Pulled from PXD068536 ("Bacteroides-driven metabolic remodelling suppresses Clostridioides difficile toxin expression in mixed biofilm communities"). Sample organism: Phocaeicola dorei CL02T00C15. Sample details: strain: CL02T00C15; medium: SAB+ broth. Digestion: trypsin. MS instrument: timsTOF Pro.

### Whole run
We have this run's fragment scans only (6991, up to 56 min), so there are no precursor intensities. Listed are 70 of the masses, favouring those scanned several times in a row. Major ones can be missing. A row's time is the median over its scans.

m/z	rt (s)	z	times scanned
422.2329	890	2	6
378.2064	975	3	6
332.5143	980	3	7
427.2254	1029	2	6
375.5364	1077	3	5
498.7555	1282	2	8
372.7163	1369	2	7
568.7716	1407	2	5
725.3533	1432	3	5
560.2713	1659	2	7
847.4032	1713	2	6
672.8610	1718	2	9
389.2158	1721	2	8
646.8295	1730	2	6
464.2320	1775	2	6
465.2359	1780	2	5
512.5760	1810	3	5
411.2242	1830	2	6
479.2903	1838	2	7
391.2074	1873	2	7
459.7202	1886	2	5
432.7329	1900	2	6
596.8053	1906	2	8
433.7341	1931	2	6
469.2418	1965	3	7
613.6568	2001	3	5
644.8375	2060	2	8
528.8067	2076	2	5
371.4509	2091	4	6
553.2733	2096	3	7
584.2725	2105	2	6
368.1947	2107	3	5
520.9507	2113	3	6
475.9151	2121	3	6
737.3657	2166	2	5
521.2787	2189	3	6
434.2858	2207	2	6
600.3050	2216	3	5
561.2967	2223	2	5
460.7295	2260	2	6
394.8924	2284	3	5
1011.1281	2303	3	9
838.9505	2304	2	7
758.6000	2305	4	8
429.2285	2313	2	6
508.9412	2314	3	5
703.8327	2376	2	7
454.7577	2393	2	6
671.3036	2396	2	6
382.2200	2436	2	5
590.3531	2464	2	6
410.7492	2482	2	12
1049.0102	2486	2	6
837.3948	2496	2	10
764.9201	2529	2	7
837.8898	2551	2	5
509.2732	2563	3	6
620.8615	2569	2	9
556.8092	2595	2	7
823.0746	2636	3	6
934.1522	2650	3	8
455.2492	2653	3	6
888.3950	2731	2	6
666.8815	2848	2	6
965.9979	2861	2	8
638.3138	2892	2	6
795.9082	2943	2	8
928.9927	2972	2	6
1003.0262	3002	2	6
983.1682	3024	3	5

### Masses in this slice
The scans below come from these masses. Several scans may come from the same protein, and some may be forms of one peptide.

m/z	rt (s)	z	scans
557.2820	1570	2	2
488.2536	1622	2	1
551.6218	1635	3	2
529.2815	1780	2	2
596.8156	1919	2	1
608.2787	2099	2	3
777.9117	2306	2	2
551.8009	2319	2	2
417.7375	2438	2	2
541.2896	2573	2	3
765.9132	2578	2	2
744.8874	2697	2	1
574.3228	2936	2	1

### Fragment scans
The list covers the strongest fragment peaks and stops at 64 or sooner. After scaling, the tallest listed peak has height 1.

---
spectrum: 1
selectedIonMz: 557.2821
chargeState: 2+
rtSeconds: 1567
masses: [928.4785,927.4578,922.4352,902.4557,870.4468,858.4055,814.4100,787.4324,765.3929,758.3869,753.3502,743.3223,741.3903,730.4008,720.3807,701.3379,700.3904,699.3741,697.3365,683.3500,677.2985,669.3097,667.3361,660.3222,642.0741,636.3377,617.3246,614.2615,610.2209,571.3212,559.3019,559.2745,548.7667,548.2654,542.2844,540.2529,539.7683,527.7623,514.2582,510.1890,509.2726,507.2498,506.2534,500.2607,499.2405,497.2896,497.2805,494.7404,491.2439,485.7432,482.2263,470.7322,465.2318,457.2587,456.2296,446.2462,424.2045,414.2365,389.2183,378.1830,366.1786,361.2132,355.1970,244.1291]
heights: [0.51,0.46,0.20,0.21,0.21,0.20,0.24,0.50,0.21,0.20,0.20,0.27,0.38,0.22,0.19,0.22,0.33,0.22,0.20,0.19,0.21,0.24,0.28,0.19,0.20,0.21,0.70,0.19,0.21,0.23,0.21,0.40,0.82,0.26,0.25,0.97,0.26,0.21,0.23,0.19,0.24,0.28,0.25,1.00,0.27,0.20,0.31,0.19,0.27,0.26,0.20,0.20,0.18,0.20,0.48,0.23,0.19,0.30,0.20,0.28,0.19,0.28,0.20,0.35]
First choice: NPDGLNAAVDK [confident, 99%]
From: Alanine--tRNA ligase (alaS, A0A5C6L766)
What each peak is: 361.2132 is y3 | 617.3246 is y6 | 730.4008 is y7 | 787.4324 is y8 | 902.4557 is y9 | 500.2607 is y10 2+ | 753.3502 is b8 | 244.1291 is y2-H2O | 414.2365 is y4-H2O | 491.2439 is y10-H2O 2+ | 548.2654 is p-H2O 2+ | 548.7667 is p-NH3 2+

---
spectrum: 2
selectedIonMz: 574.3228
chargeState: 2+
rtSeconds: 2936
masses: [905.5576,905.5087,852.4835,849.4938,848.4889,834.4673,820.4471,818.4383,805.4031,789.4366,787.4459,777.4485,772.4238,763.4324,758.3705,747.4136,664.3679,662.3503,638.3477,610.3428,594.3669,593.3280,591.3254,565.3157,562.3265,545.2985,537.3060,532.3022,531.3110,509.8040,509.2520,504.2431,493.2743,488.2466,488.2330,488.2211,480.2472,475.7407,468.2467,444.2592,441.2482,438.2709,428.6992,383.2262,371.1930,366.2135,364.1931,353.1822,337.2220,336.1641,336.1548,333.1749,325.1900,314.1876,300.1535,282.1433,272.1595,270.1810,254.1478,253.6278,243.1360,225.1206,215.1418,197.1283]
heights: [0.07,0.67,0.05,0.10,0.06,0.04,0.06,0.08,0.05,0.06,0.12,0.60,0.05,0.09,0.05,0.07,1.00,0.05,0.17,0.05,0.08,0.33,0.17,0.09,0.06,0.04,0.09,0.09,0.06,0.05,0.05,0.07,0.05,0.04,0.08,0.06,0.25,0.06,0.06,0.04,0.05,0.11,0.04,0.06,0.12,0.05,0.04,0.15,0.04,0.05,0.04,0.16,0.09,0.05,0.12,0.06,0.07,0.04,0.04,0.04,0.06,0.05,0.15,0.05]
First choice: ELGAIALFGEK [confident, 99%]
From: Alanine--tRNA ligase (alaS, A0A5C6L766)
What each peak is: 333.1749 is y3 | 480.2472 is y4 | 593.3280 is y5 | 664.3679 is y6 | 777.4485 is y7 | 848.4889 is y8 | 905.5087 is y9 | 509.8040 is y10 2+ | 243.1360 is b2 | 300.1535 is b3 | 371.1930 is b4 | 444.2592 is y9-H2O 2+ | 225.1206 is b2-H2O | 282.1433 is b3-H2O | 353.1822 is b4-H2O | 537.3060 is b6-H2O | 215.1418 is a2 | 272.1595 is a3 | 565.3157 is p-H2O 2+

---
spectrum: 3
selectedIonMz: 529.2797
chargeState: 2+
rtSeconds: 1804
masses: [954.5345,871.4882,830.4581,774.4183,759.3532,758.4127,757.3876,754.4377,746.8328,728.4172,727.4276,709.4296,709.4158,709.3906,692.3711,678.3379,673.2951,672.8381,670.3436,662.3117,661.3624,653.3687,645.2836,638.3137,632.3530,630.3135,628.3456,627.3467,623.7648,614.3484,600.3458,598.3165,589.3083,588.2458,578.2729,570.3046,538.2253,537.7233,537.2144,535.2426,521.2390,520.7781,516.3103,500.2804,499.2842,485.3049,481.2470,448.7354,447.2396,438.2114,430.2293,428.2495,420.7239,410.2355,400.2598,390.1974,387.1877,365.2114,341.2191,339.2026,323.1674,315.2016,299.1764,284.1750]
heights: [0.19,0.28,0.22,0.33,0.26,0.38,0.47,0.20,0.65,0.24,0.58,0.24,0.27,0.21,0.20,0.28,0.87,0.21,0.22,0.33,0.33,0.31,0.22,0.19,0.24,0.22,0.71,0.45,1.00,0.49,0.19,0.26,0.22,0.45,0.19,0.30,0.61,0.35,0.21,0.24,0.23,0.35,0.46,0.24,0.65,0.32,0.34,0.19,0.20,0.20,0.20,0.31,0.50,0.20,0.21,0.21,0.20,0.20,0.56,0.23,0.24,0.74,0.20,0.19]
First choice: ADGSLEGLPAK [probable, 90%]
From: Alanine--tRNA ligase (alaS, A0A5C6L766)
What each peak is: 315.2016 is y3 | 485.3049 is y5 | 614.3484 is y6 | 727.4276 is y7 | 871.4882 is y9 | 709.4296 is y7-H2O

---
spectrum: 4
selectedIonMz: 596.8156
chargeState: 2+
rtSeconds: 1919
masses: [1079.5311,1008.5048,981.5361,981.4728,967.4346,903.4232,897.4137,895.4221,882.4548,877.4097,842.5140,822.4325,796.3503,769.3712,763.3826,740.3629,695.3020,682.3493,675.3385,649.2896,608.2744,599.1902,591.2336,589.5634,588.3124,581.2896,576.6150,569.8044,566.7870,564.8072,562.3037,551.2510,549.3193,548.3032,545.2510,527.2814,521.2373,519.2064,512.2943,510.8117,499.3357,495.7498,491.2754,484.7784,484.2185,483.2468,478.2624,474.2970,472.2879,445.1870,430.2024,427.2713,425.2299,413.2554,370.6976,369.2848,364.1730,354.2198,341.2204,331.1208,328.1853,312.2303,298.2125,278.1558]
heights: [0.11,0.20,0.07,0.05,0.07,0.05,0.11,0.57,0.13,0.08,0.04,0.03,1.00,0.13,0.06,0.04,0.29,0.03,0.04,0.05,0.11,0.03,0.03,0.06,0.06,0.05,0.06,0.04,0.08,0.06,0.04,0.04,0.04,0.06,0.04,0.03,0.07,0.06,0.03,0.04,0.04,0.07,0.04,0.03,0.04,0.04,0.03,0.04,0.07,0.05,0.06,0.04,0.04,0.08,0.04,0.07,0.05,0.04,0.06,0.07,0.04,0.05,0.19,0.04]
First choice: IAIVTSSNEMK [confident, 99%]
From: Phosphatase (CE91St7_31910, A0A076J8V9)
What each peak is: 278.1558 is y2 | 521.2373 is y4 | 608.2744 is y5 | 695.3020 is y6 | 796.3503 is y7 | 895.4221 is y8 | 1008.5048 is y9 | 1079.5311 is y10 | 298.2125 is b3 | 591.2336 is y5-NH3 | 877.4097 is y8-H2O | 495.7498 is y9-H2O 2+ | 588.3124 is p-NH3 2+

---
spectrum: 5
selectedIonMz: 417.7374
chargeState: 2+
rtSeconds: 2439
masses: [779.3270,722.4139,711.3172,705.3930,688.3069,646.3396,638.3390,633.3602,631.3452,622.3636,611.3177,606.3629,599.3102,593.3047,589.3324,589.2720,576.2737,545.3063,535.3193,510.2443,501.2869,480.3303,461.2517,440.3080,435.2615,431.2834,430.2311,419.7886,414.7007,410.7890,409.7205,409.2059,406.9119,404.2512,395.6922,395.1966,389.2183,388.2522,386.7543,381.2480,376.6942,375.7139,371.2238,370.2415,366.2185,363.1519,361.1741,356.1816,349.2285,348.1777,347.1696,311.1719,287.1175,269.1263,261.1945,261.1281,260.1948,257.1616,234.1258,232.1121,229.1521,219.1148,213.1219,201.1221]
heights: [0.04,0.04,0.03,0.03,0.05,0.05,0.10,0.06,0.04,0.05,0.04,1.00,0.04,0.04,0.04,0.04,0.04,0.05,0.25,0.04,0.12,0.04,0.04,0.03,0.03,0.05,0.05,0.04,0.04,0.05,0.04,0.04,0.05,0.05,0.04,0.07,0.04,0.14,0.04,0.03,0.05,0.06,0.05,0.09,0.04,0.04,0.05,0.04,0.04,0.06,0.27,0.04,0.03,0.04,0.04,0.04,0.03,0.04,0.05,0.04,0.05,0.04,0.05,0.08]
First choice: DIAFQLK [probable, 95%]
From: Alanine--tRNA ligase (alaS, A0A5C6L766)
What each peak is: 260.1948 is y2 | 388.2522 is y3 | 535.3193 is y4 | 606.3629 is y5 | 371.2238 is y3-NH3 | 589.3324 is y5-NH3 | 201.1221 is a2 | 347.1696 is int. AFQ | 389.2183 is int. FQL

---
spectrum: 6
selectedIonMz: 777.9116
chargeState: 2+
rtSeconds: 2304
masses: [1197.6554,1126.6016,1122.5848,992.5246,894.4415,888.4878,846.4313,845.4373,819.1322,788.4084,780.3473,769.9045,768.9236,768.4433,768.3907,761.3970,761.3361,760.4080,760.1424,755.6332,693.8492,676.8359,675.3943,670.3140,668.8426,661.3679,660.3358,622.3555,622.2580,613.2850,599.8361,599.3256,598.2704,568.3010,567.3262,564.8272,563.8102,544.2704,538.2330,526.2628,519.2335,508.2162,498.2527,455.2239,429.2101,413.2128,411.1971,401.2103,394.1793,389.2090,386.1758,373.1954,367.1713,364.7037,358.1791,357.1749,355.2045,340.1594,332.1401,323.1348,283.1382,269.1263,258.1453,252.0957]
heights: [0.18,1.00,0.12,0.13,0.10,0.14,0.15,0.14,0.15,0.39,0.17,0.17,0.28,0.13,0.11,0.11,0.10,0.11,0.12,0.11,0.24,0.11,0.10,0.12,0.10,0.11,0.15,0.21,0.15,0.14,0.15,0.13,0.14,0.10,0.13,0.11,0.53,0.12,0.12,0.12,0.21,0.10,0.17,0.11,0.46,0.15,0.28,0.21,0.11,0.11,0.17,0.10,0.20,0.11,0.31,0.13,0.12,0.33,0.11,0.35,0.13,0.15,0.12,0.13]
First choice: ANATAPAINVIENEK [probable, 90%]
From: Hsp20 family protein (E1I98_12025, A0A4R4GLT7)
What each peak is: 519.2335 is y4 | 845.4373 is y7 | 1126.6016 is y10 | 563.8102 is y10 2+ | 1197.6554 is y11 | 599.3256 is y11 2+ | 358.1791 is b4 | 429.2101 is b5 | 526.2628 is b6 | 258.1453 is y2-H2O | 340.1594 is b4-H2O | 411.1971 is b5-H2O | 357.1749 is int. IEN

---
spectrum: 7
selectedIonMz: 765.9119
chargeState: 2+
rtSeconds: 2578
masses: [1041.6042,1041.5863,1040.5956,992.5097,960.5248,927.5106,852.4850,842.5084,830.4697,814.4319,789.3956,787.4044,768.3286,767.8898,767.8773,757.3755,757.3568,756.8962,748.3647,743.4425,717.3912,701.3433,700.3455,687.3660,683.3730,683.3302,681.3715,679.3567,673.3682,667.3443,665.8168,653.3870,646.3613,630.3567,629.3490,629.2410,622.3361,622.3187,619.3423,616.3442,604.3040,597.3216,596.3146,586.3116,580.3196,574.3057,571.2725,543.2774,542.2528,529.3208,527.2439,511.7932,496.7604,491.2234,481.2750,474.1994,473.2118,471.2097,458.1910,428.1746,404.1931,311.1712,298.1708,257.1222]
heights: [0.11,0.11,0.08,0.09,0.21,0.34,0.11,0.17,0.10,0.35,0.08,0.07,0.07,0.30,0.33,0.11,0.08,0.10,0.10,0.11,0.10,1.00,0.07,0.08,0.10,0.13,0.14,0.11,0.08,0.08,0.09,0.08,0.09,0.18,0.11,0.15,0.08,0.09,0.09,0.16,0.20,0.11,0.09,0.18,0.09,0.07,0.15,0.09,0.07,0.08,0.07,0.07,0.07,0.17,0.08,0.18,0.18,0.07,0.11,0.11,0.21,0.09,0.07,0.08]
First choice: FQQSILLPDNVEK [probable, 90%]
From: Hsp20 family protein (E1I98_12025, A0A4R4GLT7)
What each peak is: 701.3433 is y6 | 814.4319 is y7 | 927.5106 is y8 | 1040.5956 is y9 | 404.1931 is b3 | 491.2234 is b4 | 604.3040 is b5 | 717.3912 is b6 | 830.4697 is b7 | 683.3302 is y6-H2O | 511.7932 is y9-H2O 2+ | 619.3423 is y11-H2O 2+ | 683.3730 is y12-H2O 2+ | 473.2118 is b4-H2O | 474.1994 is b4-NH3 | 756.8962 is p-H2O 2+

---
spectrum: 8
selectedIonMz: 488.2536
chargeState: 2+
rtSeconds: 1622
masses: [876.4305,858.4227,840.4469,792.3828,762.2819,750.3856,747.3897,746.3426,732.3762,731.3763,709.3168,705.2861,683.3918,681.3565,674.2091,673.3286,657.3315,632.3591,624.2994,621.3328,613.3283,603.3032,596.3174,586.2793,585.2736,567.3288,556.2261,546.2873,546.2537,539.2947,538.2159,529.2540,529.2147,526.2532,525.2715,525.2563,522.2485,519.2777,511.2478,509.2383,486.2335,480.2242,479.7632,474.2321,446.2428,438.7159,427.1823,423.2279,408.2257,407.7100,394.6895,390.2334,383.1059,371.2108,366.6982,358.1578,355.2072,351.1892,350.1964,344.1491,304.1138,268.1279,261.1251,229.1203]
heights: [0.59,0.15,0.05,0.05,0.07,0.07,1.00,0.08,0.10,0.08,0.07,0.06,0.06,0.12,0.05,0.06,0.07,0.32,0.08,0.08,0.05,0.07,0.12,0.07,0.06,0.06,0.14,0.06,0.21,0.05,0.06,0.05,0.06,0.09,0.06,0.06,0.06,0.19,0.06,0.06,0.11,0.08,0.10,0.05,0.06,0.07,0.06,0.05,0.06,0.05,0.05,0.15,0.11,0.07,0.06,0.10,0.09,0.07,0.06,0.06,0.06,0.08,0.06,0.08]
First choice: IDDLEN[+0.9840]KK [unlikely, 35%]; else something else [likely, 65%]
From: Branched-chain-amino-acid aminotransferase (DWW04_16225, A0A412Z0V5), if the peptide is right
What each peak is: 390.2334 is y3 | 519.2777 is y4 | 632.3591 is y5 | 747.3897 is y6 | 229.1203 is b2 | 344.1491 is b3 | 586.2793 is b5

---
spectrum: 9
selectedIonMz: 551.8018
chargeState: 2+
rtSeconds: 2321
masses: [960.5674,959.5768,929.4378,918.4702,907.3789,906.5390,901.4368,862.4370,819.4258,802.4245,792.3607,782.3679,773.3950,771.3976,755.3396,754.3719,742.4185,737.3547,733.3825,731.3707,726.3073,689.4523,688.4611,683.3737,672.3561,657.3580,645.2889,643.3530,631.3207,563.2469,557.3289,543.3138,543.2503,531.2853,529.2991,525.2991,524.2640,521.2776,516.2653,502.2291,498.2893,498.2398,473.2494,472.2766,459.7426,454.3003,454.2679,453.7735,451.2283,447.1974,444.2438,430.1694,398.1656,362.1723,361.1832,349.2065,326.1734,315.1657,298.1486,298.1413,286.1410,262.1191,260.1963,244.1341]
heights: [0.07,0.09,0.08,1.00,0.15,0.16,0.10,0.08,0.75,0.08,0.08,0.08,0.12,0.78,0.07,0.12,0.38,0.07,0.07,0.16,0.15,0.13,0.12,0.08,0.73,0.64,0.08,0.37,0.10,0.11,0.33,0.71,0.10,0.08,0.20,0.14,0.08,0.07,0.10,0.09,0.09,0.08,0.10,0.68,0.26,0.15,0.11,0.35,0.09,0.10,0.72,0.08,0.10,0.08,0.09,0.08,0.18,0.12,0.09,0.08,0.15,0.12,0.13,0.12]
First choice: ALFNNAPDLK [confident, 99%]
From: Alanine--tRNA ligase (alaS, A0A5C6L766)
What each peak is: 260.1963 is y2 | 472.2766 is y4 | 543.3138 is y5 | 657.3580 is y6 | 771.3976 is y7 | 918.4702 is y8 | 459.7426 is y8 2+ | 631.3207 is b6 | 454.2679 is y4-H2O | 525.2991 is y5-H2O | 754.3719 is y7-NH3 | 901.4368 is y8-NH3 | 451.2283 is y8-NH3 2+ | 543.2503 is b5-NH3 | 326.1734 is int. PDL | 398.1656 is int. NAPD | 447.1974 is int. FNNA
Likely interfering peptide: GEVFDIPAEK (2+, m/z 552.78): 286.1410 is b3 | 444.2438 is y4 | 557.3289 is y5 | 672.3561 is y6 | 819.4258 is y7

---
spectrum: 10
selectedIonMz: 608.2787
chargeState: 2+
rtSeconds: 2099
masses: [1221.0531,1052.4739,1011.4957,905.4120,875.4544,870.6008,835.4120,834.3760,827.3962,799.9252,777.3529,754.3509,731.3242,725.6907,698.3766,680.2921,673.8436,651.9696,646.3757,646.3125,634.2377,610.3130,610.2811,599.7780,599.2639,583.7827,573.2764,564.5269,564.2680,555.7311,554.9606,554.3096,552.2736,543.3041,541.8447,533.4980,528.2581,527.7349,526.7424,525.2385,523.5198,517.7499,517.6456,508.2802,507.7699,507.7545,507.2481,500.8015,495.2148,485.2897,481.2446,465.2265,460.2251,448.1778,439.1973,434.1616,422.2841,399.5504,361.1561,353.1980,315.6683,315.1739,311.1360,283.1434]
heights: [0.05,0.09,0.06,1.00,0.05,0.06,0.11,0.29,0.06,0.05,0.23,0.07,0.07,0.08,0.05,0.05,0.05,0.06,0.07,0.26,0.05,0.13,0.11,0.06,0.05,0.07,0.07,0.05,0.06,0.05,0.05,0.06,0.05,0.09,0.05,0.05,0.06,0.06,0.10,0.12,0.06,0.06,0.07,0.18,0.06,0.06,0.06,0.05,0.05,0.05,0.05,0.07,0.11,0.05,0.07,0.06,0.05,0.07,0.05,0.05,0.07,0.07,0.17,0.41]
First choice: YFAGMEDVQR [confident, 99%]
From: Phosphatase (CE91St7_31910, A0A076J8V9)
What each peak is: 646.3125 is y5 | 777.3529 is y6 | 834.3760 is y7 | 905.4120 is y8 | 1052.4739 is y9 | 526.7424 is y9 2+ | 311.1360 is b2 | 439.1973 is b4 | 283.1434 is a2 | 599.2639 is p-H2O 2+

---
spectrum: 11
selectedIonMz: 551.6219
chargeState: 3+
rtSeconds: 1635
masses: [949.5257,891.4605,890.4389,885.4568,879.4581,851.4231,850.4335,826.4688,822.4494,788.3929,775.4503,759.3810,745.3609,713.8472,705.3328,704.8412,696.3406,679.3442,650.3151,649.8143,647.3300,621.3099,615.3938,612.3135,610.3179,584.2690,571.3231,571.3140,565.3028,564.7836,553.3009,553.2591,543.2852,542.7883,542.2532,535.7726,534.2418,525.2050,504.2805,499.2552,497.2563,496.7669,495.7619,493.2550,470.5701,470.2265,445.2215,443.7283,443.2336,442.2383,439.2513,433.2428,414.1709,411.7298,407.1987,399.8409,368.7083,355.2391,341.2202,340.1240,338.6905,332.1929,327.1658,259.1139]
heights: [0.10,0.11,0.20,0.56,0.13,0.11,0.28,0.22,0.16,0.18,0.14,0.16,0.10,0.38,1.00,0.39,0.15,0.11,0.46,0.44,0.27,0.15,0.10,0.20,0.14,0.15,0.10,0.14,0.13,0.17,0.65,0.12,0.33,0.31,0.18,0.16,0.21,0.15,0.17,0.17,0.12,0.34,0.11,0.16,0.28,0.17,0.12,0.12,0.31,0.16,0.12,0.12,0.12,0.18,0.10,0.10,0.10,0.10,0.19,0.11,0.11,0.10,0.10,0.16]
First choice: LIQGGGGGQPHFATAGGK [confident, 99%]
From: Alanine--tRNA ligase (alaS, A0A5C6L766)
What each peak is: 332.1929 is y4 | 433.2428 is y5 | 504.2805 is y6 | 788.3929 is y8 | 885.4568 is y9 | 443.2336 is y9 2+ | 535.7726 is y11 2+ | 621.3099 is y14 2+ | 649.8143 is y15 2+ | 713.8472 is y16 2+ | 355.2391 is b3 | 704.8412 is y16-H2O 2+ | 705.3328 is y16-NH3 2+ | 565.3028 is b7-H2O | 493.2550 is b11-NH3 2+ | 745.3609 is b17-NH3 2+ | 650.3151 is y15 2+ isotope

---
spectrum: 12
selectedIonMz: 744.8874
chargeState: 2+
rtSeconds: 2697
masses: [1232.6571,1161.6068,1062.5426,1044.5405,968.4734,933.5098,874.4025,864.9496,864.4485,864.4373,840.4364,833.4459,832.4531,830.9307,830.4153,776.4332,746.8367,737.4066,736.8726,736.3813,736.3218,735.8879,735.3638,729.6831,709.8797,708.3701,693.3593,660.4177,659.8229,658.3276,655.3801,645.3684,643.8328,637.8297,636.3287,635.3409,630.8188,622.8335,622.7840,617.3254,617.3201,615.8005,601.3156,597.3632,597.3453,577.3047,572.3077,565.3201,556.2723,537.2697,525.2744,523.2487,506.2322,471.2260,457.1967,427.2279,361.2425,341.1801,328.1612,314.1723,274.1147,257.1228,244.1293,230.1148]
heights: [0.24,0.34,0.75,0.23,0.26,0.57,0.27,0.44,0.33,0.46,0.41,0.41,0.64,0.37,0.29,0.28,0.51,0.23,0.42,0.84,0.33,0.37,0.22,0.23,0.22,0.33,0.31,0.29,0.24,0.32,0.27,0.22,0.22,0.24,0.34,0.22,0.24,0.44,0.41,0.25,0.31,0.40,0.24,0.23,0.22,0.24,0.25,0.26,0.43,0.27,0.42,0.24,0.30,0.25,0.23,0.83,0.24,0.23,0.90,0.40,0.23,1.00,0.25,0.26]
First choice: NAAAVETGDWITIK [likely, 65%]; else NAAAVETGDWITLK [unlikely, 35%]
From: Alanine--tRNA ligase (alaS, A0A5C6L766)
What each peak is (best match): 361.2425 is y3 | 832.4531 is y7 | 933.5098 is y8 | 1062.5426 is y9 | 1161.6068 is y10 | 1232.6571 is y11 | 257.1228 is b3 | 328.1612 is b4 | 427.2279 is b5 | 556.2723 is b6 | 1044.5405 is y9-H2O | 572.3077 is y10-H2O 2+ | 643.8328 is y12-NH3 2+ | 735.8879 is p-H2O 2+ | 736.3813 is p-NH3 2+

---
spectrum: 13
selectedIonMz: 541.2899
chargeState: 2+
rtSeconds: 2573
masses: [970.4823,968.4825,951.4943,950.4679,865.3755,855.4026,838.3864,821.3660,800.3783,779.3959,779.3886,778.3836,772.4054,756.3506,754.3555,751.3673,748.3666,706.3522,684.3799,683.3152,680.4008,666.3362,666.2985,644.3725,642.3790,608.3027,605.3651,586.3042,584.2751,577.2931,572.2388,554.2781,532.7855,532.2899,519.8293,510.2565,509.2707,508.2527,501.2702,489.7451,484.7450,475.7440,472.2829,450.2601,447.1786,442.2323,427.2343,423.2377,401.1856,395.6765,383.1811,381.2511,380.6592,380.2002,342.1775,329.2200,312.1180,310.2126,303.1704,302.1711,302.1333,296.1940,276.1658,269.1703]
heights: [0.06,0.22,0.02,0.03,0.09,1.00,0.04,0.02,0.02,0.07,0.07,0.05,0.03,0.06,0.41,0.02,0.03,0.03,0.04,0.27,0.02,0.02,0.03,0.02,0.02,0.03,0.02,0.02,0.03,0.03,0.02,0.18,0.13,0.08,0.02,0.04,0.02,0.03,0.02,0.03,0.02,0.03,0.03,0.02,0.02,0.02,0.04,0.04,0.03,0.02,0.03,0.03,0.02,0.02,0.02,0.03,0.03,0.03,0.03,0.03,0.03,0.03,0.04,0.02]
First choice: ILTAEMFTR [confident, 99%]
From: Phosphatase (CE91St7_31910, A0A076J8V9)
What each peak is: 276.1658 is y2 | 423.2377 is y3 | 554.2781 is y4 | 683.3152 is y5 | 754.3555 is y6 | 855.4026 is y7 | 968.4825 is y8 | 484.7450 is y8 2+ | 666.2985 is y5-NH3 | 838.3864 is y7-NH3 | 950.4679 is y8-H2O | 475.7440 is y8-H2O 2+ | 310.2126 is b3-H2O | 381.2511 is b4-H2O | 532.2899 is p-H2O 2+ | 302.1333 is int. TAE

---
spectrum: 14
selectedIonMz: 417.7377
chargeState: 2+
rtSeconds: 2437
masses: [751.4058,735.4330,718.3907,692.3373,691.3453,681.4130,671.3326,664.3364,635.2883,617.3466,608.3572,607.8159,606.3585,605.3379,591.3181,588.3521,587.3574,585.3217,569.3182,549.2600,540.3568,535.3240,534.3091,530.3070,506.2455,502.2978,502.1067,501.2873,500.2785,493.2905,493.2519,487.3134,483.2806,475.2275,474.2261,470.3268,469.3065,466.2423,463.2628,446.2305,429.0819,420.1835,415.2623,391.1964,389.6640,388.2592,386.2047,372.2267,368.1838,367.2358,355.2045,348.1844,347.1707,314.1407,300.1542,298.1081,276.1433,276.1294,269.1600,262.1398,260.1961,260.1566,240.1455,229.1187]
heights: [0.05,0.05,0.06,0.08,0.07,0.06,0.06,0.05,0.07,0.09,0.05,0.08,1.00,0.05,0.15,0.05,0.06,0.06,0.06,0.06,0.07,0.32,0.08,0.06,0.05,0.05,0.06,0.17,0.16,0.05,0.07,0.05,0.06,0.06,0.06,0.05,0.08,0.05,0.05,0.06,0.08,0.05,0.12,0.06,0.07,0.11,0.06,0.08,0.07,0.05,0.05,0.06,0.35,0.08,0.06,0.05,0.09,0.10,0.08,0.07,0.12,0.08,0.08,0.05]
Same precursor as scan 5 and at about the same time. Shared peaks include that scan's y2, y3, y4 and y5.
First choice: DIAFQLK [probable, 90%]
From: Alanine--tRNA ligase (alaS, A0A5C6L766)
What each peak is: 260.1961 is y2 | 388.2592 is y3 | 535.3240 is y4 | 606.3585 is y5 | 229.1187 is b2 | 300.1542 is b3 | 671.3326 is b6-NH3 | 347.1707 is int. AFQ

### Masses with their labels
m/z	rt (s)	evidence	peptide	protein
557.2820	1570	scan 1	NPDGLNAAVDK	alaS
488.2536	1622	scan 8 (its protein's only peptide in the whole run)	IDDLEN[+0.9840]KK (only a guess)	Branched-chain-amino-acid aminotransferase (A0A412Z0V5), if the peptide is right (rests on one peptide)
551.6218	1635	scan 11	LIQGGGGGQPHFATAGGK	alaS
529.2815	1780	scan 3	ADGSLEGLPAK	alaS
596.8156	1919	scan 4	IAIVTSSNEMK	Phosphatase (A0A076J8V9)
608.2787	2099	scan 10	YFAGMEDVQR	Phosphatase (A0A076J8V9)
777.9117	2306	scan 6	ANATAPAINVIENEK	Hsp20 family protein (A0A4R4GLT7)
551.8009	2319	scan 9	ALFNNAPDLK	alaS
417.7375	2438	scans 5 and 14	DIAFQLK	alaS
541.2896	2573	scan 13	ILTAEMFTR	Phosphatase (A0A076J8V9)
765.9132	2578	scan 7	FQQSILLPDNVEK	Hsp20 family protein (A0A4R4GLT7)
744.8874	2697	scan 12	NAAAVETGDWITIK (I or L uncertain)	alaS
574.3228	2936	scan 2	ELGAIALFGEK	alaS

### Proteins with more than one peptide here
- Scans 1, 2, 3, 5, 9, 11, 12 and 14: 7 peptides of Alanine--tRNA ligase (alaS, A0A5C6L766). These scans cover residues 222-232, 445-458, 638-648, 718-727, 785-791 and 837-865 of its 872 residues.
- Scans 4, 10 and 13: 3 peptides of Phosphatase (CE91St7_31910, A0A076J8V9). These scans cover residues 58-67, 102-112 and 130-138 of its 216 residues.
- Scans 6 and 7: 2 peptides of Hsp20 family protein (E1I98_12025, A0A4R4GLT7). These scans cover residues 27-41 and 96-108 of its 142 residues.